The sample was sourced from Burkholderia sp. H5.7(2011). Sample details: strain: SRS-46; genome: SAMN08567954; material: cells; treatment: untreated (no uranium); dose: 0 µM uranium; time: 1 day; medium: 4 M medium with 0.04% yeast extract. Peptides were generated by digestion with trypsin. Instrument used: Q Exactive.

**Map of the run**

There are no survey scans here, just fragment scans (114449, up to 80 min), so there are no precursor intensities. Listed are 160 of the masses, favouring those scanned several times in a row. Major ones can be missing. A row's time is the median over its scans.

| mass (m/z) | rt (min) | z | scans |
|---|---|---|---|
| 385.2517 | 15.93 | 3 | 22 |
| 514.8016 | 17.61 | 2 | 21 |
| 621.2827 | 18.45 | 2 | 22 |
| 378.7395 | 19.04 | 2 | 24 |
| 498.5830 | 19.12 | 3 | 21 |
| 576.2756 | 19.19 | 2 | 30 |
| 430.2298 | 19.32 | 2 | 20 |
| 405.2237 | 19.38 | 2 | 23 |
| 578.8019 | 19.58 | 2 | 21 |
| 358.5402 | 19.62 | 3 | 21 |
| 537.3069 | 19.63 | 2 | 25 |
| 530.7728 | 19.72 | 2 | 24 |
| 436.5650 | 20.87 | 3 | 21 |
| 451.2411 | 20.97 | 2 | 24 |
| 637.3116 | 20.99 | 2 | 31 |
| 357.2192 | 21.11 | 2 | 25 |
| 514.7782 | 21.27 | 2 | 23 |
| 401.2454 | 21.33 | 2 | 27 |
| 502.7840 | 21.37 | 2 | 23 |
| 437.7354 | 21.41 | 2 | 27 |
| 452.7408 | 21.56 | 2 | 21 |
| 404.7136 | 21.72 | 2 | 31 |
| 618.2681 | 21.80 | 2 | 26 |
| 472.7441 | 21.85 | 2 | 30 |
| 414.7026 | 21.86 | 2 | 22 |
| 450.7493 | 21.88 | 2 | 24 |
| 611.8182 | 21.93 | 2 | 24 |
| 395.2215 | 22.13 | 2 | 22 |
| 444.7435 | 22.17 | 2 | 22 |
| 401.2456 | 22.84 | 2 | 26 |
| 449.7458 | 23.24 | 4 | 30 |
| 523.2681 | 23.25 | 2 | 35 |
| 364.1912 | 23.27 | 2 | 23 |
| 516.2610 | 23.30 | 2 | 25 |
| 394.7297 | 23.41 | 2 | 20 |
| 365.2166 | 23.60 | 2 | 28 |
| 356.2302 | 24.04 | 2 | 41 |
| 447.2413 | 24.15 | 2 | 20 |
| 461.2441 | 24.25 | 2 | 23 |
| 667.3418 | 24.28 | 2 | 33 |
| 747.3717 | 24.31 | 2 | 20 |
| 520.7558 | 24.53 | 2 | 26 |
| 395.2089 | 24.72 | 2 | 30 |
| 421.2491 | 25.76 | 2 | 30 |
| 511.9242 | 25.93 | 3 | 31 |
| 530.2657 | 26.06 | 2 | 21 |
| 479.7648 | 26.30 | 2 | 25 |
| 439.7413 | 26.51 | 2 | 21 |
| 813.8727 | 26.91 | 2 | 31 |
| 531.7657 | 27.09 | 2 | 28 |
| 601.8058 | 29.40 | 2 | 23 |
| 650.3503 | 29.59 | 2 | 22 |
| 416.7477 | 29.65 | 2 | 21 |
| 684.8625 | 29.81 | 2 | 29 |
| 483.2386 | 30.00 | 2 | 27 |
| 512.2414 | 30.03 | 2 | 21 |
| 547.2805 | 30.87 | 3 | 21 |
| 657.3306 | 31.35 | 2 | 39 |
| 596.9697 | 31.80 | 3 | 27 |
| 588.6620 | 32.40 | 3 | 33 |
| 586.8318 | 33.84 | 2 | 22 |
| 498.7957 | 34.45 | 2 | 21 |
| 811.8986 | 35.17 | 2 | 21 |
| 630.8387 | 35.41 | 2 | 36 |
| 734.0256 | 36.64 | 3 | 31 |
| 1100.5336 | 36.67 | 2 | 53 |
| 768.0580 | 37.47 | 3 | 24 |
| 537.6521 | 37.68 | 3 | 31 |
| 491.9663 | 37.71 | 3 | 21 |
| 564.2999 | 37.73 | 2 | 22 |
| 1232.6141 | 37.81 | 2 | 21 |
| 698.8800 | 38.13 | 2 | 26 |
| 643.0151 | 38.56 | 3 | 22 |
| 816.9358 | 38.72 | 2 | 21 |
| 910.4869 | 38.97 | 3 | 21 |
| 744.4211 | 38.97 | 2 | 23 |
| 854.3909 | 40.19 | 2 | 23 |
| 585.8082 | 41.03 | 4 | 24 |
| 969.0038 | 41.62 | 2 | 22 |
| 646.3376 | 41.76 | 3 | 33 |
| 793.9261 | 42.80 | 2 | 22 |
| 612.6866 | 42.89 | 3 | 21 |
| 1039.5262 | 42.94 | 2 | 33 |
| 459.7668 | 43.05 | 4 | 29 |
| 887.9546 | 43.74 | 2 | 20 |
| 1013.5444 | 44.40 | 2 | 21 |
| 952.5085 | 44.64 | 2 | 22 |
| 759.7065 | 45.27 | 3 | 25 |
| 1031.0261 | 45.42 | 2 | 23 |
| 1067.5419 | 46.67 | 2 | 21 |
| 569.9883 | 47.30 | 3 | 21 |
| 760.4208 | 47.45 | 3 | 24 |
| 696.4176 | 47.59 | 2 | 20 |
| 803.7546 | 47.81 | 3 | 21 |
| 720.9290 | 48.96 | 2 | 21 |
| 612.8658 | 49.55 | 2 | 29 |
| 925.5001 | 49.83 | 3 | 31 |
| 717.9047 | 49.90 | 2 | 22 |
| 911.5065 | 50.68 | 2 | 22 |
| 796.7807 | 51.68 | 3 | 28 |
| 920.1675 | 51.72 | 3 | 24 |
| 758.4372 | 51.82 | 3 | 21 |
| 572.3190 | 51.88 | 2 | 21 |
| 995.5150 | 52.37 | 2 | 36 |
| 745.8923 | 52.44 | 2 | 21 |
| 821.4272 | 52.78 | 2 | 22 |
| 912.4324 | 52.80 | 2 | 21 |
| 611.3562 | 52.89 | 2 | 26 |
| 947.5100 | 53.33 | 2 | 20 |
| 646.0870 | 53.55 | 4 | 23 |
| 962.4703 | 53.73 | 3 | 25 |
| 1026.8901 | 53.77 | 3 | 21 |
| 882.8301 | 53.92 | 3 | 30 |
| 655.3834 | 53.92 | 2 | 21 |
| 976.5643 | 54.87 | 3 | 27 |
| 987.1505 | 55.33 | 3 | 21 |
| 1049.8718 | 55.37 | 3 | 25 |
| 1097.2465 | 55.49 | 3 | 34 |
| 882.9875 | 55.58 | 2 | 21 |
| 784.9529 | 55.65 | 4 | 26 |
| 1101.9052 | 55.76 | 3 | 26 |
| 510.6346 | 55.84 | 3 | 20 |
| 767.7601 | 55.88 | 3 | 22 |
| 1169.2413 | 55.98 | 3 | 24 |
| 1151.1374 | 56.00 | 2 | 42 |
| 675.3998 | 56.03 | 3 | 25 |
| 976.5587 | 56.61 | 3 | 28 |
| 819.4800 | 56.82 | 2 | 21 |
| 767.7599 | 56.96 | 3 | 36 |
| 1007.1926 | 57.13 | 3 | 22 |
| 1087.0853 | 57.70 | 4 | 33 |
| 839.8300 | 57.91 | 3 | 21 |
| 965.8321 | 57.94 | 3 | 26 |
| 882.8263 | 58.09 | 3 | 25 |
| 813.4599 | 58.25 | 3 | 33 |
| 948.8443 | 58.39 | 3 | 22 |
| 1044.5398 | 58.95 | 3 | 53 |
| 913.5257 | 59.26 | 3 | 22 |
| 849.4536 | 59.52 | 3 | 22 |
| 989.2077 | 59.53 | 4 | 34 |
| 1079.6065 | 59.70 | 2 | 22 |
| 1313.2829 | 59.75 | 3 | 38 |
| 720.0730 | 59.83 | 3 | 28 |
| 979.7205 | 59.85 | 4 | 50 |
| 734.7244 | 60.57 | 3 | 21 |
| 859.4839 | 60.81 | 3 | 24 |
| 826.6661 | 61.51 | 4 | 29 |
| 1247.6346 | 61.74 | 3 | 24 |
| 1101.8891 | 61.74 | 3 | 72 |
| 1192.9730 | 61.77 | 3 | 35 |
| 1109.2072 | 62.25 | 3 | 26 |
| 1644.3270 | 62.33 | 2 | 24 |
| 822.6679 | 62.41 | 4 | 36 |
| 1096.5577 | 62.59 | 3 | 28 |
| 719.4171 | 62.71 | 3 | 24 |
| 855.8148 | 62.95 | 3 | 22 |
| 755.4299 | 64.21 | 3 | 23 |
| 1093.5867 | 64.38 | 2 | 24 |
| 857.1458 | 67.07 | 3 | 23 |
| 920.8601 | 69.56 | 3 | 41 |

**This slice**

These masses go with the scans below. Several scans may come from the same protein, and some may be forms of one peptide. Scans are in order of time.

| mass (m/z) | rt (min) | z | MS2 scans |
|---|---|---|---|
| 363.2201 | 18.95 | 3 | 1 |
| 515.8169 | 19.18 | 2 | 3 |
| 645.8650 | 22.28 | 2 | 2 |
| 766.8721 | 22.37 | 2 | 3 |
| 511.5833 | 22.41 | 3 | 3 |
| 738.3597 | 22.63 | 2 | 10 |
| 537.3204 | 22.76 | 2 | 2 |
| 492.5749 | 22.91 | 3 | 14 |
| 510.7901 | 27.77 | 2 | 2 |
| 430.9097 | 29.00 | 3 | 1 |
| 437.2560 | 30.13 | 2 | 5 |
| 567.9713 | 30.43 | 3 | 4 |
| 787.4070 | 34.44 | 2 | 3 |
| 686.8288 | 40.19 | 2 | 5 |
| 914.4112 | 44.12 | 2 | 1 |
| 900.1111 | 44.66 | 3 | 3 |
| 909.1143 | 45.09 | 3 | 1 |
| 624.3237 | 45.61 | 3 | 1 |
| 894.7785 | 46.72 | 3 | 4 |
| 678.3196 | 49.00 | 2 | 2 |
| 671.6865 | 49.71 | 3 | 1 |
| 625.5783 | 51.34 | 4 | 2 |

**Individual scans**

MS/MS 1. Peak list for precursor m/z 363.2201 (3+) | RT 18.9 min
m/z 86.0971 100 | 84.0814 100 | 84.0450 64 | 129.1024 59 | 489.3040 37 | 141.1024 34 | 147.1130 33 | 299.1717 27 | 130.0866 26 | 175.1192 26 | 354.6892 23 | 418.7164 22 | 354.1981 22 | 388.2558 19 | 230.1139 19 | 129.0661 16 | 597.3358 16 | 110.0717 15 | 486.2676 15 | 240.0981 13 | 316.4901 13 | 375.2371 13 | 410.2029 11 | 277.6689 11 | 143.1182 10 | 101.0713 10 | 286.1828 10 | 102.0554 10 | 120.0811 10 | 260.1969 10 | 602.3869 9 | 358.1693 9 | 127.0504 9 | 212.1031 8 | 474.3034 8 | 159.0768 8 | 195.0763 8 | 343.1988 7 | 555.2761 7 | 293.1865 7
Top candidate: [Carbamidomethyl]-KGDKITGAIK [35%]; KGD[Carbamidomethyl]KITGAIK [30%]; K[Carbamidomethyl]GDKITGAIK [5%]
The peaks do not settle the modification site.
Explained peaks, taking the likeliest candidate: 84.0814 (Imm-K-NH3), 86.0971 (Imm-L/I), 129.1024 (y1-H2O), 130.0866 (y1-NH3), 147.1130 (y1), 212.1031 (TGA-H2O internal), 230.1139 (TGA internal), 260.1969 (y2), 293.1865 (y6-NH3(2+)), 343.1988 (ITGA internal), 358.1693 (b3), 388.2558 (y4), 486.2676 (b4), 489.3040 (y5), 602.3869 (y6)

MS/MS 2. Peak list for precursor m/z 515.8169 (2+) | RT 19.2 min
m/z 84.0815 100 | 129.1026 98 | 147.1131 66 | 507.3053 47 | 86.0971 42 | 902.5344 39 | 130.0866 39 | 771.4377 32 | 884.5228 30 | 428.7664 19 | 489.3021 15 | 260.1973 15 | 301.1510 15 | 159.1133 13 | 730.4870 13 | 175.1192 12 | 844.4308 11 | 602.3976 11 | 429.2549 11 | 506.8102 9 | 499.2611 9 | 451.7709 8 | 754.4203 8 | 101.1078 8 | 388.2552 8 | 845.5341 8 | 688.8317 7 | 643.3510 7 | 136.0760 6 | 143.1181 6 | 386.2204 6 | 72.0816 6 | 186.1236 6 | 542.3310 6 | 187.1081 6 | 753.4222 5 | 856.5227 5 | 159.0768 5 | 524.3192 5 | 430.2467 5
Top candidate: KGDKITGAIK [99%]
Explained peaks: 84.0815 (Imm-K-NH3), 86.0971 (Imm-L/I), 101.1078 (a1), 129.1026 (y1-H2O), 130.0866 (y1-NH3), 147.1131 (y1), 159.0768 (TG internal), 186.1236 (b2), 260.1973 (y2), 301.1510 (b3), 386.2204 (b8(2+)), 388.2552 (y4), 451.7709 (y9(2+)), 489.3021 (y5), 506.8102 (precursor-H2O(2+)), 507.3053 (precursor-NH3(2+)), 524.3192 (b5-H2O), 542.3310 (b5), 602.3976 (y6), 730.4870 (y7), 753.4222 (b8-H2O), 754.4203 (b8-NH3), 771.4377 (b8), 856.5227 (a9), 884.5228 (b9), 902.5344 (y9)

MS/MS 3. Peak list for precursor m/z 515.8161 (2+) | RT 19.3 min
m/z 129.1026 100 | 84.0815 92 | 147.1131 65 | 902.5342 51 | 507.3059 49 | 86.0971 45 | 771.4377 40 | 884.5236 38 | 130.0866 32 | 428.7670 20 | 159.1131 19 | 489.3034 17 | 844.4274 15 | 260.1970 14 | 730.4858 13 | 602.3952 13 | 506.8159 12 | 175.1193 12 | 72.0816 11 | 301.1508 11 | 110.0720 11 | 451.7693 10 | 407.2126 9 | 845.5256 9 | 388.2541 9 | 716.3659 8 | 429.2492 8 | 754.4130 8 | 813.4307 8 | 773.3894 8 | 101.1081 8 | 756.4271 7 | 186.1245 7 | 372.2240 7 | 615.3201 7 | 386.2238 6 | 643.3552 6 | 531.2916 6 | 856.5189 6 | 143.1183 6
Same precursor as scan 2 and at about the same time. The peaks in common include that scan's y1, y2, y4, y5, y6, y7, y9 and y9(2+).
Top candidate: KGDKITGAIK [99%]
Explained peaks: 84.0815 (Imm-K-NH3), 86.0971 (Imm-L/I), 101.1081 (a1), 129.1026 (y1-H2O), 130.0866 (y1-NH3), 147.1131 (y1), 186.1245 (b2), 260.1970 (y2), 301.1508 (b3), 386.2238 (b8(2+)), 388.2541 (y4), 429.2492 (b4), 451.7693 (y9(2+)), 489.3034 (y5), 506.8159 (precursor-H2O(2+)), 507.3059 (precursor-NH3(2+)), 602.3952 (y6), 730.4858 (y7), 754.4130 (b8-NH3), 771.4377 (b8), 845.5256 (y8), 884.5236 (b9), 902.5342 (y9)

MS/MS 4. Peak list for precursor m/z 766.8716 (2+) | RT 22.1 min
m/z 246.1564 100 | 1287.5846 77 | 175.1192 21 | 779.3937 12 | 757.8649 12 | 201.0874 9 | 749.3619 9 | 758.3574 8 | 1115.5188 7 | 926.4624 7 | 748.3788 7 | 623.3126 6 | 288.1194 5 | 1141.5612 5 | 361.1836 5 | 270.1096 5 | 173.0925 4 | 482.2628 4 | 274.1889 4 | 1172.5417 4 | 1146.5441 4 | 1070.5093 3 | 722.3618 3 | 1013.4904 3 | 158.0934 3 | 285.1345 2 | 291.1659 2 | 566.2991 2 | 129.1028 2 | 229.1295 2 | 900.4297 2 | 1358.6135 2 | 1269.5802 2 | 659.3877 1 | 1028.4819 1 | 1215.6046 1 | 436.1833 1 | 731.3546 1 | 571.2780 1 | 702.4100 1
Top candidate: ASEISQDRVE[Carbamidomethyl]DAR [20%]; ASEISQD[Carbamidomethyl]RVEDAR [20%]
The peaks do not settle the modification site.
Explained peaks, taking the likeliest candidate: 158.0934 (y1-NH3), 175.1192 (y1), 229.1295 (y2-NH3), 246.1564 (y2), 270.1096 (b3-H2O), 288.1194 (b3), 361.1836 (y3), 623.3126 (y10(2+)), 731.3546 (y12(2+)), 757.8649 (precursor-H2O(2+)), 758.3574 (precursor-NH3(2+)), 1028.4819 (y8-NH3), 1115.5188 (y9-NH3), 1269.5802 (b11-H2O), 1287.5846 (b11), 1358.6135 (b12)

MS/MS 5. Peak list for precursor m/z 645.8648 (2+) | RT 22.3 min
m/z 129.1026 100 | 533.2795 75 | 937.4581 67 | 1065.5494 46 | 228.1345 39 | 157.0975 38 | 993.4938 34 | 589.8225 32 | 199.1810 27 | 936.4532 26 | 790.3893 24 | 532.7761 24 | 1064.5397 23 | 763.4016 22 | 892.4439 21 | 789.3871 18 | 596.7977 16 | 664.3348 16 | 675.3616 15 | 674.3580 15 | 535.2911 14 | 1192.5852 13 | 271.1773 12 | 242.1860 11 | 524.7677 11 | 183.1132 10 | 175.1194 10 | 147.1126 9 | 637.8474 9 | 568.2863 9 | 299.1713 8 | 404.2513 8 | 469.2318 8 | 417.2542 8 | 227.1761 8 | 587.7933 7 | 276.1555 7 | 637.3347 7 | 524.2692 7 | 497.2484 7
Top candidate: ILKFDQEKNR [99%]
Explained peaks: 175.1194 (y1), 199.1810 (a2), 227.1761 (b2), 417.2542 (y3), 524.2692 (y8-NH3(2+)), 532.7761 (y8(2+)), 674.3580 (y5), 789.3871 (y6), 936.4532 (y7), 1064.5397 (y8)

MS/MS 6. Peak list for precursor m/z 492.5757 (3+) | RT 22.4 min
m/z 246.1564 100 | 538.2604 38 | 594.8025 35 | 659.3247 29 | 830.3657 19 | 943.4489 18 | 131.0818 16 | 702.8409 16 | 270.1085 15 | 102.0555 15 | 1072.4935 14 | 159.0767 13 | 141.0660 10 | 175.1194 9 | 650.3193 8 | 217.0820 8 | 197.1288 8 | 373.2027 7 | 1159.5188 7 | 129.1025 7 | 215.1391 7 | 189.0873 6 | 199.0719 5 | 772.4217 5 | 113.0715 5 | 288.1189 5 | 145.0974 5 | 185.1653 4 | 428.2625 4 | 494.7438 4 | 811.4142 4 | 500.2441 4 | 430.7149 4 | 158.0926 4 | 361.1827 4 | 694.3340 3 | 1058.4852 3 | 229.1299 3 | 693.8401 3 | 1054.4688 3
Top candidate: ASEISQDRVEDAR [99%]
Explained peaks: 102.0555 (Imm-E), 131.0818 (a2), 141.0660 (b2-H2O), 158.0926 (y1-NH3), 159.0767 (b2), 175.1194 (y1), 189.0873 (SE-CO internal), 199.0719 (SE-H2O internal), 217.0820 (SE internal), 229.1299 (y2-NH3), 246.1564 (y2), 270.1085 (b3-H2O), 288.1189 (b3), 361.1827 (y3), 373.2027 (y6(2+)), 430.7149 (y7(2+)), 494.7438 (y8(2+)), 500.2441 (DRVE internal), 538.2604 (y9(2+)), 594.8025 (y10(2+)), 650.3193 (y11-H2O(2+)), 659.3247 (y11(2+)), 693.8401 (y12-H2O(2+)), 702.8409 (y12(2+)), 1058.4852 (y9-NH3)

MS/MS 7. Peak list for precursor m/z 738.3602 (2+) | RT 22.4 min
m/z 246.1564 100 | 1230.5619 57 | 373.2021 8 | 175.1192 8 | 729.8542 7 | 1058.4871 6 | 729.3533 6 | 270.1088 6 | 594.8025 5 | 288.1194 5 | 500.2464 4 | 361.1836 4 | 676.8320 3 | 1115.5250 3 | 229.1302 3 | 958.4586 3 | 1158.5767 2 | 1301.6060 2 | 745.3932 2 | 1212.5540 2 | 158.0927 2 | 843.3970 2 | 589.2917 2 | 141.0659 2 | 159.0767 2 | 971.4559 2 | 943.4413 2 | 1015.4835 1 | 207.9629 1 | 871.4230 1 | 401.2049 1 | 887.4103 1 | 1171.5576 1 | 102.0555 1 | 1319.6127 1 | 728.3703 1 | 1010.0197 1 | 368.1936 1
The same neutral mass as scan 6, in a different charge state and at about the same time. Recurring here: that scan's b2, b3, y1, y2, y3, y6(2+) and y10(2+).
Top candidate: ASEISQDRVEDAR [99%]
Explained peaks: 102.0555 (Imm-E), 141.0659 (b2-H2O), 158.0927 (y1-NH3), 159.0767 (b2), 175.1192 (y1), 229.1302 (y2-NH3), 246.1564 (y2), 270.1088 (b3-H2O), 288.1194 (b3), 361.1836 (y3), 373.2021 (y6(2+)), 401.2049 (b4), 500.2464 (DRVE internal), 589.2917 (y5), 594.8025 (y10(2+)), 728.3703 (y6-NH3), 729.3533 (precursor-H2O(2+)), 729.8542 (precursor-H2O(2+) isotope), 745.3932 (y6), 843.3970 (y7-NH3), 971.4559 (y8-NH3), 1058.4871 (y9-NH3), 1115.5250 (b10), 1212.5540 (b11-H2O), 1230.5619 (b11), 1301.6060 (b12)

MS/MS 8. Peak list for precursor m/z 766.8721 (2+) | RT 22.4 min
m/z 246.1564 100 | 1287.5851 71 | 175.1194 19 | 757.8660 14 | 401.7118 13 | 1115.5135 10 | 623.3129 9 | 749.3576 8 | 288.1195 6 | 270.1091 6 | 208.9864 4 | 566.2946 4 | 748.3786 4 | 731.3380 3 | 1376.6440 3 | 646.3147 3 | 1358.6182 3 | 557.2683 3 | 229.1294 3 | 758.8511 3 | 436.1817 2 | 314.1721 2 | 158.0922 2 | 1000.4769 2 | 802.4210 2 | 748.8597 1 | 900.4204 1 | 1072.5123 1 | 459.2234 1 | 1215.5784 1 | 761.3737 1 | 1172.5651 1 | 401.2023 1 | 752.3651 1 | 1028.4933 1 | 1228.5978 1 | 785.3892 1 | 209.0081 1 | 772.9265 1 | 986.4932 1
Relative to scan 7, the neutral mass is about 57.02 Da heavier. Shared peaks include scan 7's b3, b4, y1 and y2. Shifted by that mass: that scan's b10 to 1172.5651, b11 to 1287.5851, b12 to 1358.6182, y5 to 646.3147, y6 to 802.4210.
Top candidate: ASEISQDRVE[Carbamidomethyl]DAR [65%]; ASEISQDRVED[Carbamidomethyl]AR [10%]
The peaks do not settle the modification site.
Explained peaks, taking the likeliest candidate: 158.0922 (y1-NH3), 175.1194 (y1), 229.1294 (y2-NH3), 246.1564 (y2), 270.1091 (b3-H2O), 288.1195 (b3), 401.2023 (b4), 401.7118 (y6(2+)), 459.2234 (y7(2+)), 557.2683 (DRVE[Carbamidomethyl] internal), 623.3129 (y10(2+)), 646.3147 (y5), 757.8660 (precursor-H2O(2+)), 785.3892 (y6-NH3), 802.4210 (y6), 900.4204 (y7-NH3), 986.4932 (b9), 1115.5135 (y9-NH3), 1172.5651 (b10), 1228.5978 (y10-NH3), 1287.5851 (b11), 1358.6182 (b12)

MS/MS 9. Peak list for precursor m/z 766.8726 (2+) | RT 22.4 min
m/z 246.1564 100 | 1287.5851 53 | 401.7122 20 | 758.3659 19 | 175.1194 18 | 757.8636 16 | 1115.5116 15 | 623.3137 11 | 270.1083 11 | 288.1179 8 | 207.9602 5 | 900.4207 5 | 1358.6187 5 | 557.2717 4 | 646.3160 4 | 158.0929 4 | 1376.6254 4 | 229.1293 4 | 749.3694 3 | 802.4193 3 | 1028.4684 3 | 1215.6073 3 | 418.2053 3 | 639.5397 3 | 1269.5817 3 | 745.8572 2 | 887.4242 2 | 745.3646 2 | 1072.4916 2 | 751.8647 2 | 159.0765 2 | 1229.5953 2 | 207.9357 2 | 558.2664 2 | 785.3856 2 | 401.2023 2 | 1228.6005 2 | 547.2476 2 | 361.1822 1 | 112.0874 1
Compared with scan 7, the neutral mass is about 57.02 Da heavier. Shared peaks include scan 7's b2, b3, b4, y1 and y2. Shifted by that mass: that scan's b11 to 1287.5851, b12 to 1358.6187, y3 to 418.2053, y5 to 646.3160, y6 to 802.4193.
Top candidate: ASEISQDRVED[Carbamidomethyl]AR [60%]; ASEISQDRVE[Carbamidomethyl]DAR [15%]
The peaks do not settle the modification site.
Explained peaks, taking the likeliest candidate: 112.0874 (Imm-R-NH3), 158.0929 (y1-NH3), 159.0765 (b2), 175.1194 (y1), 229.1293 (y2-NH3), 246.1564 (y2), 270.1083 (b3-H2O), 288.1179 (b3), 401.2023 (b4), 401.7122 (y6(2+)), 418.2053 (y3), 547.2476 (y4), 557.2717 (RVED[Carbamidomethyl] internal), 558.2664 (b10(2+)), 623.3137 (y10(2+)), 646.3160 (y5), 757.8636 (precursor-H2O(2+)), 758.3659 (precursor-H2O(2+) isotope), 785.3856 (y6-NH3), 802.4193 (y6), 887.4242 (b8), 900.4207 (y7-NH3), 1028.4684 (y8-NH3), 1228.6005 (y10-NH3), 1229.5953 (y10-NH3 isotope), 1269.5817 (b11-H2O), 1287.5851 (b11), 1358.6187 (b12)

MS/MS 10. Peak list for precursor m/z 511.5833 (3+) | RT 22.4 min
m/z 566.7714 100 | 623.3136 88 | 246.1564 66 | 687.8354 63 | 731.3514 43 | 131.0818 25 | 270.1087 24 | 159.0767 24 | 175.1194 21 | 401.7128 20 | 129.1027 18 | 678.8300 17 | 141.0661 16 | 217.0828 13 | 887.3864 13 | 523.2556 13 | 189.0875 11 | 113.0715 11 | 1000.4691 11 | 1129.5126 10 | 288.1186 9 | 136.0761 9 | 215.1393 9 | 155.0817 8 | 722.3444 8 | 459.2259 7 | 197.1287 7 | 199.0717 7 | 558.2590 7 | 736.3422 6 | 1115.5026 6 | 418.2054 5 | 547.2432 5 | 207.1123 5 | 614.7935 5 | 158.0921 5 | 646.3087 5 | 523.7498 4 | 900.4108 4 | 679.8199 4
Compared with scan 7, this peptide measures about 57.02 Da heavier. Shared peaks include that scan's b2, b3, y1 and y2. Shifted by that mass, divided by the ion's charge: scan 7's y3 to 418.2054, y6(2+) to 401.7128, y10(2+) to 623.3136.
Top candidate: ASEISQDRVED[Carbamidomethyl]AR [70%]
Explained peaks: 131.0818 (a2), 141.0661 (b2-H2O), 158.0921 (y1-NH3), 159.0767 (b2), 175.1194 (y1), 189.0875 (SE-CO internal), 199.0717 (SE-H2O internal), 217.0828 (SE internal), 246.1564 (y2), 270.1087 (b3-H2O), 288.1186 (b3), 401.7128 (y6(2+)), 418.2054 (y3), 459.2259 (y7(2+)), 523.2556 (y8(2+)), 547.2432 (y4), 566.7714 (y9(2+)), 623.3136 (y10(2+)), 678.8300 (y11-H2O(2+)), 679.8199 (b12(2+)), 687.8354 (y11(2+)), 722.3444 (y12-H2O(2+)), 731.3514 (y12(2+)), 900.4108 (y7-NH3), 1115.5026 (y9-NH3)

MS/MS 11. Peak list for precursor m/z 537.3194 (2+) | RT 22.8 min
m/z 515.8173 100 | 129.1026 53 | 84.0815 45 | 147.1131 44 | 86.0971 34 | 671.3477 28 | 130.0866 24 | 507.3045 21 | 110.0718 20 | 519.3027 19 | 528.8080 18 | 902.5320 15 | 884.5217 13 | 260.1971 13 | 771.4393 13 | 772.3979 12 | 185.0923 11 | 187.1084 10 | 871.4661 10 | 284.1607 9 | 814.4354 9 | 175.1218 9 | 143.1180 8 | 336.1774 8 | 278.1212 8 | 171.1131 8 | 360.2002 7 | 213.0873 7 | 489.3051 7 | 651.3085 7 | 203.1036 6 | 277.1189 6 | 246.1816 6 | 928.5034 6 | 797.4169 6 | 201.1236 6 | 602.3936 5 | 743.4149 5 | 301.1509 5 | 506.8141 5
Relative to scan 2, the neutral mass is about 43.00 Da heavier. The peaks in common include that scan's y1, y2, y5, y6 and y9. Shifted by that mass: that scan's b8 to 814.4354.
Top candidate: K[Carbamyl]GDKITGAIK [70%]; [Carbamyl]-KGDKITGAIK [10%]; KGDK[Carbamyl]ITGAIK [10%]
The peaks do not settle the modification site.
Explained peaks, taking the likeliest candidate: 84.0815 (Imm-K-NH3), 86.0971 (Imm-L/I), 129.1026 (y1-H2O), 130.0866 (y1-NH3), 147.1131 (y1), 260.1971 (y2), 301.1509 (GDK internal), 489.3051 (y5), 528.8080 (precursor-NH3(2+)), 602.3936 (y6), 743.4149 (b7), 797.4169 (b8-NH3), 814.4354 (b8), 884.5217 (y9-H2O), 902.5320 (y9)

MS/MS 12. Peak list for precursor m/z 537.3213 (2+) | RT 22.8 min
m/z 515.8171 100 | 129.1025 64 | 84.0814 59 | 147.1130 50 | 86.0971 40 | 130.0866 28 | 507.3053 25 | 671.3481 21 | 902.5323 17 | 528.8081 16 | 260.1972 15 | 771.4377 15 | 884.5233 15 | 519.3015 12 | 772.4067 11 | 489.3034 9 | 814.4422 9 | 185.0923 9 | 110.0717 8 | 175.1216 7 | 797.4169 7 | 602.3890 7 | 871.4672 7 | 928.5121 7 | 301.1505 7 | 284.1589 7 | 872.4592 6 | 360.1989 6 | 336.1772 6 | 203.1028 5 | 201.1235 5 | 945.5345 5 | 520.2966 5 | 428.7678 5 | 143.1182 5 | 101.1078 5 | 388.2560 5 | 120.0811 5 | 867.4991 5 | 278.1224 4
Against scan 2, this peptide measures about 43.01 Da heavier. Recurring here: scan 2's b3, y1, y2, y4, y5 and y6. Shifted by that mass: scan 2's b8 to 814.4422, y9 to 945.5345.
Top candidate: KGDK[Carbamyl]ITGAIK [70%]; K[Carbamyl]GDKITGAIK [15%]
The peaks do not settle the modification site.
Explained peaks, taking the likeliest candidate: 84.0814 (Imm-K-NH3), 86.0971 (Imm-L/I), 101.1078 (a1), 129.1025 (y1-H2O), 130.0866 (y1-NH3), 147.1130 (y1), 260.1972 (y2), 301.1505 (b3), 388.2560 (y4), 489.3034 (y5), 528.8081 (precursor-NH3(2+)), 602.3890 (y6), 797.4169 (b8-NH3), 814.4422 (b8), 928.5121 (y9-NH3), 945.5345 (y9)

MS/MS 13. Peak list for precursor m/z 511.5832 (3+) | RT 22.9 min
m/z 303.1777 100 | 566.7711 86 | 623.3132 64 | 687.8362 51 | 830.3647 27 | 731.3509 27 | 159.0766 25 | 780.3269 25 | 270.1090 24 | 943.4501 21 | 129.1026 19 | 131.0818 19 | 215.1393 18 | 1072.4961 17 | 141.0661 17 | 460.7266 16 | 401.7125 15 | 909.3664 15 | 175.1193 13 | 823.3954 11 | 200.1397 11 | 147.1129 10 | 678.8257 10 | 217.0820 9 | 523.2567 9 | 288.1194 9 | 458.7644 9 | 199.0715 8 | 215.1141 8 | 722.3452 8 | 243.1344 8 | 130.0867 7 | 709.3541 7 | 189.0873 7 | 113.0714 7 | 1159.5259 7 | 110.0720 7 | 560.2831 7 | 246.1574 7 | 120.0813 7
Top candidate: ASEISQDRVED[Carbamidomethyl]AR [30%]; ASEISQDRVE[Carbamidomethyl]DAR [30%]
The peaks do not settle the modification site.
Explained peaks, taking the likeliest candidate: 131.0818 (a2), 141.0661 (b2-H2O), 159.0766 (b2), 175.1193 (y1), 189.0873 (SE-CO internal), 199.0715 (SE-H2O internal), 215.1393 (EI-CO internal), 217.0820 (SE internal), 243.1344 (EI internal), 246.1574 (y2), 270.1090 (b3-H2O), 288.1194 (b3), 401.7125 (y6(2+)), 523.2567 (y8(2+)), 566.7711 (y9(2+)), 623.3132 (y10(2+)), 678.8257 (y11-H2O(2+)), 687.8362 (y11(2+)), 722.3452 (y12-H2O(2+)), 731.3509 (y12(2+))

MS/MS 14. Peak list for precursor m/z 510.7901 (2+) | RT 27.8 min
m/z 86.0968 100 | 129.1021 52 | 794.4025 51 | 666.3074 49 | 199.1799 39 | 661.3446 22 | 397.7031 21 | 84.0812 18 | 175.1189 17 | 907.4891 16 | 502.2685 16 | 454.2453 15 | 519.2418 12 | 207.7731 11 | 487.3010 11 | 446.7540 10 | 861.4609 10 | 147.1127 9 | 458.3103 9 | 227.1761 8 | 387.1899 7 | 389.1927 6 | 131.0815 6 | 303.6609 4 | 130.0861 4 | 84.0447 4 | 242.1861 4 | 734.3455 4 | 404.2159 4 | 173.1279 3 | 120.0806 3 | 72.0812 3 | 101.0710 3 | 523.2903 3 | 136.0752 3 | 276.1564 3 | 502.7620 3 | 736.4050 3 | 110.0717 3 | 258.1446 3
Relative to scan 5, this peptide measures about 270.15 Da lighter. Shared peaks include scan 5's b2. Shifted by that mass, divided by the ion's charge: that scan's y5 to 404.2159 (y3 here), y6 to 519.2418 (y4 here), y7 to 666.3074 (y5 here), y8 to 794.4025 (y6 here), y8(2+) to 397.7031 (y6(2+) here).
Top candidate: ILKFDQEK [99%]
Explained peaks: 84.0447 (Imm-E-H2O), 84.0812 (Imm-K-NH3), 86.0968 (Imm-L/I), 101.0710 (Imm-Q), 120.0806 (Imm-F), 129.1021 (y1-H2O), 130.0861 (y1-NH3), 147.1127 (y1), 199.1799 (a2), 227.1761 (b2), 242.1861 (LK internal), 258.1446 (y2-H2O), 276.1564 (y2), 387.1899 (y3-NH3), 389.1927 (y6-NH3(2+)), 397.7031 (y6(2+)), 404.2159 (y3), 454.2453 (y7(2+)), 502.2685 (precursor-NH3(2+)), 519.2418 (y4), 666.3074 (y5), 794.4025 (y6), 907.4891 (y7)

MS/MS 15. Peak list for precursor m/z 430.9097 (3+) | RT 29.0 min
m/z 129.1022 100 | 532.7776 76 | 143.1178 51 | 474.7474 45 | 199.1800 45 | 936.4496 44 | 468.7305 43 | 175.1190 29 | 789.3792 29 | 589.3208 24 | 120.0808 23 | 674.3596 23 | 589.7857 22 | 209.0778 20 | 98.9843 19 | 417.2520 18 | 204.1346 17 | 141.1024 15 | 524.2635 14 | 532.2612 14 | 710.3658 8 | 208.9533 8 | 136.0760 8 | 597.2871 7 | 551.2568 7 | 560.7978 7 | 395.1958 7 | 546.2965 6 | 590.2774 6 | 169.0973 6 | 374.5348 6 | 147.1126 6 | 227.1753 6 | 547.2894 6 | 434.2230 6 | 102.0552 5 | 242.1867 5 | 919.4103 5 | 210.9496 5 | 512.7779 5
Same neutral mass as scan 5, in a different charge state, but 7 min later. The peaks in common include scan 5's b2, y1, y3, y5, y6, y7 and y8(2+).
Top candidate: ILKFDQEKNR [99%]
Explained peaks: 102.0552 (Imm-E), 120.0808 (Imm-F), 175.1190 (y1), 199.1800 (a2), 227.1753 (b2), 242.1867 (LK internal), 395.1958 (y6(2+)), 417.2520 (y3), 468.7305 (y7(2+)), 524.2635 (y8-NH3(2+)), 532.7776 (y8(2+)), 546.2965 (y4), 589.3208 (y9(2+)), 674.3596 (y5), 789.3792 (y6), 936.4496 (y7)

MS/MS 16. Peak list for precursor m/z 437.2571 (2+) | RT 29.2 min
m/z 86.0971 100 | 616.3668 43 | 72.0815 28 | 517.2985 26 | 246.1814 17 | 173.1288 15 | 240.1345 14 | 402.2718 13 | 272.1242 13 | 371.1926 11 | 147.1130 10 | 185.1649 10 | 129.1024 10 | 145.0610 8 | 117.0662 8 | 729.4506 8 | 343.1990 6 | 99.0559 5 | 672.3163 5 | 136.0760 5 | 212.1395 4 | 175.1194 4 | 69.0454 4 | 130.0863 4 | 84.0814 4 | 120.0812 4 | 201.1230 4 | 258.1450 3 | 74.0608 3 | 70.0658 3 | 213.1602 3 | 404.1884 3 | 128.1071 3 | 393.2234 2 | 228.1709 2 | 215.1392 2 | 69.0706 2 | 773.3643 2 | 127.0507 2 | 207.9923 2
Top candidate: GSIVDGVVK [99%]
Explained peaks: 72.0815 (Imm-V), 84.0814 (Imm-K-NH3), 86.0971 (Imm-L/I), 117.0662 (a2), 127.0507 (b2-H2O), 129.1024 (y1-H2O), 130.0863 (y1-NH3), 145.0610 (b2), 147.1130 (y1), 173.1288 (SI-CO internal), 185.1649 (IV-CO internal), 201.1230 (SI internal), 213.1602 (IV internal), 228.1709 (y2-H2O), 240.1345 (b3-H2O), 246.1814 (y2), 258.1450 (b3), 272.1242 (VDG internal), 371.1926 (VDGV internal), 402.2718 (y4), 517.2985 (y5), 616.3668 (y6), 729.4506 (y7)

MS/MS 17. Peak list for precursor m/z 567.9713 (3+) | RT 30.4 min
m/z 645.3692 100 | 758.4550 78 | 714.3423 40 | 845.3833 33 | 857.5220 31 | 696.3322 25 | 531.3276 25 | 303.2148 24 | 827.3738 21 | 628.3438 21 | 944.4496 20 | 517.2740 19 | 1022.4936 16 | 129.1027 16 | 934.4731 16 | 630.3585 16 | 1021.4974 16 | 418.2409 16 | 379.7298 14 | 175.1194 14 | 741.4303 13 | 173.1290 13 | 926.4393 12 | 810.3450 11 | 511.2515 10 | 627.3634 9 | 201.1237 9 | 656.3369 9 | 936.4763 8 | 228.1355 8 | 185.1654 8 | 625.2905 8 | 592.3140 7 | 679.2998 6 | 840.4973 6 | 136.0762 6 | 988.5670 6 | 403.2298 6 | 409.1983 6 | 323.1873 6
Top candidate: EGDKVNAMVINIDRK [99%]
Explained peaks: 129.1027 (y1-H2O), 228.1355 (IN internal), 303.2148 (y2), 323.1873 (y5(2+)), 379.7298 (y6(2+)), 418.2409 (y3), 511.2515 (b5-H2O), 531.3276 (y4), 625.2905 (b6-H2O), 627.3634 (y5-H2O), 628.3438 (y5-NH3), 645.3692 (y5), 696.3322 (b7-H2O), 714.3423 (b7), 741.4303 (y6-NH3), 758.4550 (y6), 827.3738 (b8-H2O), 840.4973 (y7-NH3), 845.3833 (b8), 857.5220 (y7), 926.4393 (b9-H2O), 944.4496 (b9), 988.5670 (y8)

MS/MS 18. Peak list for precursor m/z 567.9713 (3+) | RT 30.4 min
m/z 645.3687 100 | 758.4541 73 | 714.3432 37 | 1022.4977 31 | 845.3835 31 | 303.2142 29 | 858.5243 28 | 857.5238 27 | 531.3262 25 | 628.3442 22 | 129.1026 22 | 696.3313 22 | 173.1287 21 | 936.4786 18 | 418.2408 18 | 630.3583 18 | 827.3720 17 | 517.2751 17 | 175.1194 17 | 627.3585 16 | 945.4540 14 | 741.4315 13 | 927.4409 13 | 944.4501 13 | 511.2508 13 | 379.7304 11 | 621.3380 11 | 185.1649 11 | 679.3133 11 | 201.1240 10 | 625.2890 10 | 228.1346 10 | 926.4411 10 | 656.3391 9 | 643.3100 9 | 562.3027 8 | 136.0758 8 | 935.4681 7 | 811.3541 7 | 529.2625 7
The same precursor as scan 17 and at about the same time. The peaks in common include that scan's b9, y2, y3, y4, y5, y6, y6(2+) and y7.
Top candidate: EGDKVNAMVINIDRK [99%]
Explained peaks: 129.1026 (y1-H2O), 228.1346 (IN internal), 303.2142 (y2), 379.7304 (y6(2+)), 418.2408 (y3), 511.2508 (b5-H2O), 529.2625 (b5), 531.3262 (y4), 625.2890 (b6-H2O), 627.3585 (y5-H2O), 628.3442 (y5-NH3), 643.3100 (b6), 645.3687 (y5), 696.3313 (b7-H2O), 714.3432 (b7), 741.4315 (y6-NH3), 758.4541 (y6), 827.3720 (b8-H2O), 845.3835 (b8), 857.5238 (y7), 858.5243 (y7 isotope), 926.4411 (b9-H2O), 944.4501 (b9), 945.4540 (b9 isotope)

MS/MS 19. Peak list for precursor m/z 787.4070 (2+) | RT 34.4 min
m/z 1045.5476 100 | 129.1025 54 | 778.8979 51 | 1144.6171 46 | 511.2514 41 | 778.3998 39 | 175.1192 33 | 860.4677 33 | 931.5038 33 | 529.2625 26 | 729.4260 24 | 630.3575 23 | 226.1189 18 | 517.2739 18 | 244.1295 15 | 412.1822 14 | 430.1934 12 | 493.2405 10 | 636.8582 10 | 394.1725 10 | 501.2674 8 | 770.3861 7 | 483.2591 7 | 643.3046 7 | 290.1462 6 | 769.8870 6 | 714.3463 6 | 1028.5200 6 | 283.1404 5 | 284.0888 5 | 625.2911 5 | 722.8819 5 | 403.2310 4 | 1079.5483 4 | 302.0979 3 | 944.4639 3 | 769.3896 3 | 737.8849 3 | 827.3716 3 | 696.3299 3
Relative to scan 17, this peptide measures about 128.09 Da lighter. Recurring here: that scan's b7. Moved by the same mass: that scan's y2 to 175.1192 (y1 here), y3 to 290.1462 (y2 here), y4 to 403.2310 (y3 here), y5 to 517.2739 (y4 here), y6 to 630.3575 (y5 here).
Top candidate: EGDKVNAMVINIDR [99%]
Explained peaks: 175.1192 (y1), 244.1295 (DK internal), 284.0888 (b3-H2O), 290.1462 (y2), 302.0979 (b3), 403.2310 (y3), 412.1822 (b4-H2O), 430.1934 (b4), 501.2674 (a5), 511.2514 (b5-H2O), 517.2739 (y4), 529.2625 (b5), 625.2911 (b6-H2O), 630.3575 (y5), 636.8582 (y11(2+)), 643.3046 (b6), 696.3299 (b7-H2O), 714.3463 (b7), 722.8819 (y13(2+)), 729.4260 (y6), 778.3998 (precursor-H2O(2+)), 778.8979 (precursor-NH3(2+)), 827.3716 (b8-H2O), 860.4677 (y7), 931.5038 (y8), 1028.5200 (y9-NH3), 1045.5476 (y9), 1144.6171 (y10)

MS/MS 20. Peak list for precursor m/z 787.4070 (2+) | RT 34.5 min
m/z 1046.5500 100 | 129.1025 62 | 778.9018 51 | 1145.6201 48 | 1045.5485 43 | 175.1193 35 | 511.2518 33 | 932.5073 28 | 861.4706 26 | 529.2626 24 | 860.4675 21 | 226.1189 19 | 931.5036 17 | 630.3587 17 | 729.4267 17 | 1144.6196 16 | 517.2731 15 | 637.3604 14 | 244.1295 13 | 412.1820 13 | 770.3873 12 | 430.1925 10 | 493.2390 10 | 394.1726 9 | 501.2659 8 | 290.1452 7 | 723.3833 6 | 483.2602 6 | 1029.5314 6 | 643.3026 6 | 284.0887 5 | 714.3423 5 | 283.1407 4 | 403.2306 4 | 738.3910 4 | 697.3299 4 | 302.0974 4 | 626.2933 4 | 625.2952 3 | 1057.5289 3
Same precursor as scan 19 and at about the same time. Recurring here: scan 19's y3, y4, y5, y6, y7, y8, y9 and y10.
Top candidate: EGDKVNAMVINIDR [99%]
Explained peaks: 175.1193 (y1), 244.1295 (DK internal), 284.0887 (b3-H2O), 290.1452 (y2), 302.0974 (b3), 403.2306 (y3), 412.1820 (b4-H2O), 430.1925 (b4), 501.2659 (a5), 511.2518 (b5-H2O), 517.2731 (y4), 529.2626 (b5), 625.2952 (b6-H2O), 630.3587 (y5), 643.3026 (b6), 714.3423 (b7), 729.4267 (y6), 860.4675 (y7), 931.5036 (y8), 1045.5485 (y9), 1057.5289 (b10), 1144.6196 (y10)

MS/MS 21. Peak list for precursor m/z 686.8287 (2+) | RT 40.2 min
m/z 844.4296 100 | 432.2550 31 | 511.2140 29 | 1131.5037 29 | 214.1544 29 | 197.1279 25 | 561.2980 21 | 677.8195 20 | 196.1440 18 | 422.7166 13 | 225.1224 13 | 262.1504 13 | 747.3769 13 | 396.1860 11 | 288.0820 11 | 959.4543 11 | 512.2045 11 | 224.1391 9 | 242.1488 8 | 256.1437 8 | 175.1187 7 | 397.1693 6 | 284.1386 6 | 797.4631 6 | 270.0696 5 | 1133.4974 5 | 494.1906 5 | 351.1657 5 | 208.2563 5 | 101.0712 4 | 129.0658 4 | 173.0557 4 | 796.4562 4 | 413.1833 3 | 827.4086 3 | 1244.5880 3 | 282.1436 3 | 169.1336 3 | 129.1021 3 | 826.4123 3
Top candidate: QLGDDPWEGISR [99%]
Explained peaks: 101.0712 (a1), 173.0557 (GD internal), 175.1187 (y1), 214.1544 (a2), 224.1391 (b2-H2O), 225.1224 (b2-NH3), 242.1488 (b2), 256.1437 (PW-CO internal), 262.1504 (y2), 282.1436 (b3-NH3), 284.1386 (PW internal), 288.0820 (GDD internal), 396.1860 (b4-H2O), 397.1693 (b4-NH3), 413.1833 (PWE internal), 422.7166 (y7(2+)), 432.2550 (y4), 511.2140 (b5-H2O), 561.2980 (y5), 677.8195 (precursor-H2O(2+)), 747.3769 (y6), 826.4123 (y7-H2O), 827.4086 (y7-NH3), 844.4296 (y7), 959.4543 (y8), 1131.5037 (y10), 1244.5880 (y11)

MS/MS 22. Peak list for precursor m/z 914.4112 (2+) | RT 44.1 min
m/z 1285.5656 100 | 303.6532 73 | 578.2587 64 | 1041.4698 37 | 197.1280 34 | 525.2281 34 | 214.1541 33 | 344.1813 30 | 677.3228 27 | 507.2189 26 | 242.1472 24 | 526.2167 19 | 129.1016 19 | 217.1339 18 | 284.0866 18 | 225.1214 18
Top candidate: QLEGDPFSNYVAMNDK [90%]
Explained peaks: 129.1016 (y1-H2O), 214.1541 (a2), 225.1214 (b2-NH3), 242.1472 (b2), 507.2189 (y4), 525.2281 (b5-H2O), 526.2167 (b5-NH3), 578.2587 (y5), 677.3228 (y6), 1041.4698 (y9), 1285.5656 (y11)

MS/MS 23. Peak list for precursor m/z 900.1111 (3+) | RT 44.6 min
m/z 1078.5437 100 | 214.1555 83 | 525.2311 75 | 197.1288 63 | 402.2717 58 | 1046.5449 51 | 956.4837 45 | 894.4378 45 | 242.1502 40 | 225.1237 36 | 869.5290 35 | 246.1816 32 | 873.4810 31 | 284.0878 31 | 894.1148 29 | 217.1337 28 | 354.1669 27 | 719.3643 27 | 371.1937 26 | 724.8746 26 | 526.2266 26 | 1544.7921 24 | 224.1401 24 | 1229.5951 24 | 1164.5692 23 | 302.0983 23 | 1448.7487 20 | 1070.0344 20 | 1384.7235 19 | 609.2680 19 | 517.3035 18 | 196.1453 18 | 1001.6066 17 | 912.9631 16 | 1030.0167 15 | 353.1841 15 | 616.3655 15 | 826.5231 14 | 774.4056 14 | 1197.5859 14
Relative to scan 16, this peptide measures about 1824.81 Da heavier. The peaks in common include that scan's y2, y4, y5 and y6.
Top candidate: QLEGDPFSNYVAM[Oxidation]NDKGSIVDGVVK [99%]
Explained peaks: 214.1555 (a2), 224.1401 (b2-H2O), 225.1237 (b2-NH3), 242.1502 (b2), 246.1816 (y2), 284.0878 (EGD-H2O internal), 302.0983 (EGD internal), 353.1841 (b3-H2O), 354.1669 (b3-NH3), 371.1937 (b3), 402.2717 (y4), 517.3035 (y5), 525.2311 (b5-H2O), 609.2680 (PFSNY internal), 616.3655 (y6), 724.8746 (y14(2+)), 774.4056 (y15(2+)), 894.1148 (precursor-H2O(3+)), 894.4378 (precursor-NH3(3+)), 912.9631 (y17(2+)), 956.4837 (y18(2+)), 1001.6066 (y10), 1030.0167 (y19(2+)), 1046.5449 (y20-CH4SO(2+)), 1070.0344 (y20-NH3(2+)), 1078.5437 (y20(2+)), 1164.5692 (y22(2+)), 1448.7487 (y14)

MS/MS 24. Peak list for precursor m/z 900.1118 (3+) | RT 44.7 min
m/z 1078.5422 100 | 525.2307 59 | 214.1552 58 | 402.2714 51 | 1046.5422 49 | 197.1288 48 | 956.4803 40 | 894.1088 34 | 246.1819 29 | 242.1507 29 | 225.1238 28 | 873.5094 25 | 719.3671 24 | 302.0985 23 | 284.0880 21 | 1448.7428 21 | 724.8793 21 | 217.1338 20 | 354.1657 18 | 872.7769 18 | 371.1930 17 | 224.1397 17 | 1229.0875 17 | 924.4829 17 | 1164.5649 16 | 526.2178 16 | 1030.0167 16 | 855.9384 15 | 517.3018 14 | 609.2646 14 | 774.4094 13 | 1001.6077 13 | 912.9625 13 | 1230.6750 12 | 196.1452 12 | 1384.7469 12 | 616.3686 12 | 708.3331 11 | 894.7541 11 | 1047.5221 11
The same precursor as scan 23 and at about the same time. The peaks in common include scan 23's y14, y14(2+), y15(2+), y17(2+), y18(2+), y19(2+), y20(2+) and y22(2+).
Top candidate: QLEGDPFSNYVAM[Oxidation]NDKGSIVDGVVK [99%]
Explained peaks: 214.1552 (a2), 224.1397 (b2-H2O), 225.1238 (b2-NH3), 242.1507 (b2), 246.1819 (y2), 284.0880 (EGD-H2O internal), 302.0985 (EGD internal), 354.1657 (b3-NH3), 371.1930 (b3), 402.2714 (y4), 517.3018 (y5), 525.2307 (b5-H2O), 526.2178 (b5-NH3), 609.2646 (PFSNY internal), 616.3686 (y6), 708.3331 (PFSNYV internal), 724.8793 (y14(2+)), 774.4094 (y15(2+)), 855.9384 (y16(2+)), 873.5094 (y9), 894.1088 (precursor-H2O(3+)), 912.9625 (y17(2+)), 924.4829 (y18-CH4SO(2+)), 956.4803 (y18(2+)), 1001.6077 (y10), 1030.0167 (y19(2+)), 1046.5422 (y20-CH4SO(2+)), 1078.5422 (y20(2+)), 1164.5649 (y22(2+)), 1229.0875 (y23(2+)), 1230.6750 (y12), 1384.7469 (y14-CH4SO), 1448.7428 (y14)

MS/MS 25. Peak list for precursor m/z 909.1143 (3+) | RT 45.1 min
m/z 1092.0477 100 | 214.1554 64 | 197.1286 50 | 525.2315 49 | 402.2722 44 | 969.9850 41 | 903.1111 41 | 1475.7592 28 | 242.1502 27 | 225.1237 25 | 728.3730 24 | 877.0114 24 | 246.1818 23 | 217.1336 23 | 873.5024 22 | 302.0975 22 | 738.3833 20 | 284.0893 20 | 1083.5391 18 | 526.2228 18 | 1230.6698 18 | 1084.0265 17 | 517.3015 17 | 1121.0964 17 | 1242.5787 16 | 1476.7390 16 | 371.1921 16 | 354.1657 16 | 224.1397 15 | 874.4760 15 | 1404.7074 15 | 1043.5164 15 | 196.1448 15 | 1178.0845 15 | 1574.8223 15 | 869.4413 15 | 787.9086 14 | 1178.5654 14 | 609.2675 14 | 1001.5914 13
Top candidate: unassigned

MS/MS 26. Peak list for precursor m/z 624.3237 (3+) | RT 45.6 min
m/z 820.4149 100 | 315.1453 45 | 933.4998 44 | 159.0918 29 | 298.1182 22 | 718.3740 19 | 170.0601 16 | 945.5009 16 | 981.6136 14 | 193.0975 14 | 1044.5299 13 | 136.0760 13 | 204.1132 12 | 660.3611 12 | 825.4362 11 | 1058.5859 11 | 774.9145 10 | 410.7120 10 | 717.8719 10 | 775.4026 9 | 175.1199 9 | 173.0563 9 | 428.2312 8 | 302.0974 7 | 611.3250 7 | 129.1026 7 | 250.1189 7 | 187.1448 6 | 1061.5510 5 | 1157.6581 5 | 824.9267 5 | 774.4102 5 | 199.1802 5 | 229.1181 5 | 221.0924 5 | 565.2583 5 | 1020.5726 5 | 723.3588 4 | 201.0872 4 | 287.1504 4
Top candidate: GDEVEAIVLGIDVEKER [90%]
Explained peaks: 173.0563 (b2), 175.1199 (y1), 302.0974 (b3), 660.3611 (y5), 775.4026 (y6), 945.5009 (y8), 1058.5859 (y9), 1157.6581 (y10)

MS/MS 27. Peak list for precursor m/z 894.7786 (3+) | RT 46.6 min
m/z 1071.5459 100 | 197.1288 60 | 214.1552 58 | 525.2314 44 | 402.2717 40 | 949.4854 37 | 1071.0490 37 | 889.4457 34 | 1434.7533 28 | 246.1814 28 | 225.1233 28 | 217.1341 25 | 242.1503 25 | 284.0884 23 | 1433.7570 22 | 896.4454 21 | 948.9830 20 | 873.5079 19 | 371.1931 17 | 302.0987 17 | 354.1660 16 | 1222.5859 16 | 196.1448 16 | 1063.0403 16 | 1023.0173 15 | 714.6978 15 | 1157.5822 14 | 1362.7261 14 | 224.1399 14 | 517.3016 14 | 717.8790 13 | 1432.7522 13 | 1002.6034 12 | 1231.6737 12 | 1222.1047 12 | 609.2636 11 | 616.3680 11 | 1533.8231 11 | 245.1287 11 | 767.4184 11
Relative to scan 23, this peptide measures about 16.00 Da lighter. The peaks in common include scan 23's b2, b3, y2, y4, y5 and y6. Shifted by that mass: that scan's y14 to 1432.7522.
Top candidate: QLEGDPFSNYVAMNDKGSIVDGVVK [90%]
Explained peaks: 214.1552 (a2), 224.1399 (b2-H2O), 225.1233 (b2-NH3), 242.1503 (b2), 246.1814 (y2), 284.0884 (EGD-H2O internal), 302.0987 (EGD internal), 354.1660 (b3-NH3), 371.1931 (b3), 402.2717 (y4), 517.3016 (y5), 525.2314 (b5-H2O), 609.2636 (PFSNY internal), 616.3680 (y6), 873.5079 (y9), 896.4454 (y17-NH3(2+)), 1432.7522 (y14), 1433.7570 (y14 isotope), 1434.7533 (y14 2nd isotope)

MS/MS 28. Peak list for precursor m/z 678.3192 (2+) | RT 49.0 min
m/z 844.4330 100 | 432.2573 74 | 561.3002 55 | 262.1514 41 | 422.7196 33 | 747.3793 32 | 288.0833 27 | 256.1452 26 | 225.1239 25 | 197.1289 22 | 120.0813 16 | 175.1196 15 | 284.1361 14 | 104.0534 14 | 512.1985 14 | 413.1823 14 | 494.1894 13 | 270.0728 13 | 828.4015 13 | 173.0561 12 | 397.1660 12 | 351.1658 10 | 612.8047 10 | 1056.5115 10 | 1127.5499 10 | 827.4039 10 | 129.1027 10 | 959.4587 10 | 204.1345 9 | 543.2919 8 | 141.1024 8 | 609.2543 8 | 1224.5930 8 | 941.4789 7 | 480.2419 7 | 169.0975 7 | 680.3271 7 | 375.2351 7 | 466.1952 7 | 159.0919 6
Against scan 21, the neutral mass is about 17.02 Da lighter. The peaks in common include scan 21's y1, y2, y4, y5, y6, y7, y7(2+) and y8. Shifted by that mass: scan 21's b2 to 225.1239.
Top candidate: [Gln->pyro-Glu]-QLGDDPWEGISR [99%]
Explained peaks: 159.0919 (Imm-W), 173.0561 (GD internal), 175.1196 (y1), 197.1289 (a2), 225.1239 (b2), 262.1514 (y2), 288.0833 (GDD internal), 375.2351 (y3), 413.1823 (PWE internal), 422.7196 (y7(2+)), 432.2573 (y4), 494.1894 (b5-H2O), 512.1985 (b5), 543.2919 (y5-H2O), 561.3002 (y5), 609.2543 (b6), 747.3793 (y6), 827.4039 (y7-NH3), 844.4330 (y7), 959.4587 (y8)

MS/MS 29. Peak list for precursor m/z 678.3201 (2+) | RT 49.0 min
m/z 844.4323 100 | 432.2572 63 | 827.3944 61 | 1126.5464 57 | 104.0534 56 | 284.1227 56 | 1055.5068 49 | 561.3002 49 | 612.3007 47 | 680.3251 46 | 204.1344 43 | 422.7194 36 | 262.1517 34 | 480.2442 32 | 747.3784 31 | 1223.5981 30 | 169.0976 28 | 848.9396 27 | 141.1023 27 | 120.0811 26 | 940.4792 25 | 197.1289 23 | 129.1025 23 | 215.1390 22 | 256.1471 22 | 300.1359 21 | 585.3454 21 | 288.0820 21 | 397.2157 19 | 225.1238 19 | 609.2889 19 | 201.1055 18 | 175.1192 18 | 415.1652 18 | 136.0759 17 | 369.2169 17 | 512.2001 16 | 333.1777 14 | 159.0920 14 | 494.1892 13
Same precursor as scan 28 and at about the same time. The peaks in common include that scan's b5, y1, y2, y4, y5, y6, y7 and y7(2+).
Top candidate: [Gln->pyro-Glu]-QLGDDPWEGISR [98%]
Explained peaks: 159.0920 (Imm-W), 175.1192 (y1), 197.1289 (a2), 225.1238 (b2), 262.1517 (y2), 288.0820 (GDD internal), 422.7194 (y7(2+)), 432.2572 (y4), 494.1892 (b5-H2O), 512.2001 (b5), 561.3002 (y5), 747.3784 (y6), 844.4323 (y7)
Probably co-isolated: MPADLFAEFEGK (2+, m/z 677.82): 204.1344 (y2), 300.1359 (b3), 333.1777 (y3), 415.1652 (b4), 480.2442 (y4), 609.2889 (y5), 680.3251 (y6), 827.3944 (y7), 940.4792 (y8), 1055.5068 (y9), 1126.5464 (y10), 1223.5981 (y11)

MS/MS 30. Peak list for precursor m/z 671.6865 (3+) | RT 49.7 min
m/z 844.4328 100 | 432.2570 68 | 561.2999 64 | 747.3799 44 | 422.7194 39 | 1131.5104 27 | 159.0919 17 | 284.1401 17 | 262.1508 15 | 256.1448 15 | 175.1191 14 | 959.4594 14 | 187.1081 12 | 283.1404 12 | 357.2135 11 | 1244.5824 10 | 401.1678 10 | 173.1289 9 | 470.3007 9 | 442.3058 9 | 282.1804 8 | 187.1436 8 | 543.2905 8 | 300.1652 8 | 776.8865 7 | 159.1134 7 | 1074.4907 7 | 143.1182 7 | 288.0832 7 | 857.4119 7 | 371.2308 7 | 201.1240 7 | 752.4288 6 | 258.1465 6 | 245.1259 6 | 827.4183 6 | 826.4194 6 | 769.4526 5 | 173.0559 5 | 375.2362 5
Relative to scan 21, this peptide measures about 640.39 Da heavier. Shared peaks include that scan's y4, y5, y6, y7, y7(2+), y8, y10 and y11.
Top candidate: VSLGIK[Carbamyl]QLGDDPWEGISR [90%]
Explained peaks: 159.0919 (Imm-W), 159.1134 (a2), 173.0559 (GD internal), 173.1289 (SL-CO internal), 175.1191 (y1), 187.1081 (b2), 201.1240 (SL internal), 245.1259 (y2-NH3), 256.1448 (PW-CO internal), 258.1465 (SLG internal), 262.1508 (y2), 282.1804 (b3-H2O), 284.1401 (PW internal), 288.0832 (GDD internal), 300.1652 (K[Carbamyl]Q internal), 357.2135 (b4), 371.2308 (SLGI internal), 375.2362 (y3), 401.1678 (LGDD internal), 422.7194 (y7(2+)), 432.2570 (y4), 442.3058 (a5), 470.3007 (b5), 543.2905 (y5-H2O), 561.2999 (y5), 747.3799 (y6), 752.4288 (b7-NH3), 769.4526 (b7), 826.4194 (y7-H2O), 827.4183 (y7-H2O isotope), 844.4328 (y7), 959.4594 (y8), 1074.4907 (y9), 1131.5104 (y10), 1244.5824 (y11)

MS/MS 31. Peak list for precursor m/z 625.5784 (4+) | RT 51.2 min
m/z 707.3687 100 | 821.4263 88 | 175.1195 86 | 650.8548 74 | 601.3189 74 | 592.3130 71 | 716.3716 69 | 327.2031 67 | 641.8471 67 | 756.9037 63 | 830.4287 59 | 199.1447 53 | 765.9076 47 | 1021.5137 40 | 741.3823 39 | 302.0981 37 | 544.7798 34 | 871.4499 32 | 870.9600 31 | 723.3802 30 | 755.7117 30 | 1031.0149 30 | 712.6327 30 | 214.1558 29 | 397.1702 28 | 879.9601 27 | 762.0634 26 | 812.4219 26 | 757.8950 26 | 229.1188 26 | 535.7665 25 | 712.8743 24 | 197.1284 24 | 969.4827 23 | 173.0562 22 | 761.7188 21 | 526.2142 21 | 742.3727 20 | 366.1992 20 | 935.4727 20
Top candidate: VVQLGDEVEVMVLEIDEDRRR [99%]
Explained peaks: 173.0562 (GD internal), 175.1195 (y1), 199.1447 (b2), 229.1188 (EV internal), 302.0981 (GDE internal), 327.2031 (b3), 366.1992 (y5(2+)), 535.7665 (y8-H2O(2+)), 544.7798 (y8(2+)), 592.3130 (y9-H2O(2+)), 601.3189 (y9(2+)), 641.8471 (y10-H2O(2+)), 650.8548 (y10(2+)), 707.3687 (y11-H2O(2+)), 716.3716 (y11(2+)), 741.3823 (b7), 756.9037 (y12-H2O(2+)), 765.9076 (y12(2+)), 821.4263 (y13-H2O(2+)), 830.4287 (y13(2+)), 870.9600 (y14-H2O(2+)), 871.4499 (y14-NH3(2+)), 879.9601 (y14(2+)), 935.4727 (y15-H2O(2+)), 969.4827 (b9), 1021.5137 (y17-H2O(2+))

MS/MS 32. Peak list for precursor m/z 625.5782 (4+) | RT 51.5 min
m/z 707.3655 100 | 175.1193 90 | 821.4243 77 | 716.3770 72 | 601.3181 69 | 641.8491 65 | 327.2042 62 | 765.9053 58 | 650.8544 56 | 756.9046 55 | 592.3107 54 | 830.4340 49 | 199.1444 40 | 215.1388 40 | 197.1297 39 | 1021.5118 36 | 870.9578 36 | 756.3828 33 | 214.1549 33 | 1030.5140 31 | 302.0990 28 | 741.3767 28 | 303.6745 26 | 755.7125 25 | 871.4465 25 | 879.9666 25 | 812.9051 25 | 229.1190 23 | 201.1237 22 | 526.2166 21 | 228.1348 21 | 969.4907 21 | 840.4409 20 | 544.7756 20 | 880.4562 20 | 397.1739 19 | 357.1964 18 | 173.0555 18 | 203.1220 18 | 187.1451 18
The same precursor as scan 31 and at about the same time. The peaks in common include that scan's y1, y8(2+), y9(2+), y10(2+), y11(2+), y12(2+), y13(2+) and y14(2+).
Top candidate: VVQLGDEVEVMVLEIDEDRRR [99%]
Explained peaks: 173.0555 (GD internal), 175.1193 (y1), 199.1444 (b2), 201.1237 (EV-CO internal), 228.1348 (VQ internal), 229.1190 (EV internal), 302.0990 (GDE internal), 327.2042 (b3), 357.1964 (y5-H2O(2+)), 544.7756 (y8(2+)), 592.3107 (y9-H2O(2+)), 601.3181 (y9(2+)), 641.8491 (y10-H2O(2+)), 650.8544 (y10(2+)), 707.3655 (y11-H2O(2+)), 716.3770 (y11(2+)), 741.3767 (b7), 756.9046 (y12-H2O(2+)), 765.9053 (y12(2+)), 821.4243 (y13-H2O(2+)), 830.4340 (y13(2+)), 840.4409 (b8), 870.9578 (y14-H2O(2+)), 871.4465 (y14-NH3(2+)), 879.9666 (y14(2+)), 969.4907 (b9), 1021.5118 (y17-H2O(2+)), 1030.5140 (y17(2+))

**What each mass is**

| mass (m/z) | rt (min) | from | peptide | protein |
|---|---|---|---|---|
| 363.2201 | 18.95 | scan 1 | [Carbamidomethyl]-KGDKITGAIK (only a guess) | 30S ribosomal protein S1 (A0A2S8IN63), if the peptide is right |
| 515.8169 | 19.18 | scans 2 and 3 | KGDKITGAIK | 30S ribosomal protein S1 (A0A2S8IN63) |
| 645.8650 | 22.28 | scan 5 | ILKFDQEKNR | 30S ribosomal protein S1 (A0A2S8IN63) |
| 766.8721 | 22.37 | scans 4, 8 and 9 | ASEISQDRVE[Carbamidomethyl]DAR (uncertain) | 30S ribosomal protein S1 (A0A2S8IN63), if the peptide is right |
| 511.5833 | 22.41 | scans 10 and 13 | ASEISQDRVED[Carbamidomethyl]AR (uncertain) | 30S ribosomal protein S1 (A0A2S8IN63), if the peptide is right |
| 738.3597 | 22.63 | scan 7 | ASEISQDRVEDAR | 30S ribosomal protein S1 (A0A2S8IN63) |
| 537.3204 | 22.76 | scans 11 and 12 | KGDK[Carbamyl]ITGAIK (site uncertain) | 30S ribosomal protein S1 (A0A2S8IN63) |
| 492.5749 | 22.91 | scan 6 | ASEISQDRVEDAR | 30S ribosomal protein S1 (A0A2S8IN63) |
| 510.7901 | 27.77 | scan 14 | ILKFDQEK | 30S ribosomal protein S1 (A0A2S8IN63) |
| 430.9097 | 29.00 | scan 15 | ILKFDQEKNR | 30S ribosomal protein S1 (A0A2S8IN63) |
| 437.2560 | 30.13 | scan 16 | GSIVDGVVK | 30S ribosomal protein S1 (A0A2S8IN63) |
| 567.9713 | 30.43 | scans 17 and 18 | EGDKVNAMVINIDRK | 30S ribosomal protein S1 (A0A2S8IN63) |
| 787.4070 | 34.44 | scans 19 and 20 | EGDKVNAMVINIDR | 30S ribosomal protein S1 (A0A2S8IN63) |
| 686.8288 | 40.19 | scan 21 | QLGDDPWEGISR | 30S ribosomal protein S1 (A0A2S8IN63) |
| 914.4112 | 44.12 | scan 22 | QLEGDPFSNYVAMNDK | 30S ribosomal protein S1 (A0A2S8IN63) |
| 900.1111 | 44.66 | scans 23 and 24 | QLEGDPFSNYVAM[Oxidation]NDKGSIVDGVVK | 30S ribosomal protein S1 (A0A2S8IN63) |
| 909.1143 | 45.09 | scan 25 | unassigned | - |
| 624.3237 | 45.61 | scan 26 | GDEVEAIVLGIDVEKER | 30S ribosomal protein S1 (A0A2S8IN63) |
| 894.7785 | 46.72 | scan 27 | QLEGDPFSNYVAMNDKGSIVDGVVK | 30S ribosomal protein S1 (A0A2S8IN63) |
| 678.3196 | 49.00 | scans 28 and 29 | [Gln->pyro-Glu]-QLGDDPWEGISR | 30S ribosomal protein S1 (A0A2S8IN63) |
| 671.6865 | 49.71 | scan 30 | VSLGIK[Carbamyl]QLGDDPWEGISR | 30S ribosomal protein S1 (A0A2S8IN63) |
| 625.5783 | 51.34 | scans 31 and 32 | VVQLGDEVEVMVLEIDEDRRR | 30S ribosomal protein S1 (A0A2S8IN63) |

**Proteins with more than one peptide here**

- Scans 2, 3, 5, 6, 7, 11, 12, 14, 15, 16, 17, 18, 19, 20, 21, 22, 23, 24, 26, 27, 28, 29, 30, 31 and 32: 13 peptides of 30S ribosomal protein S1 (C5615_20705, A0A2S8IN63, Burkholderia cepacia). These scans cover residues 254-281, 330-350, 372-381, 421-437, 444-468, 489-501 and 506-520 of its 570 residues. Scans 1, 4, 8, 9, 10 and 13 may belong here too.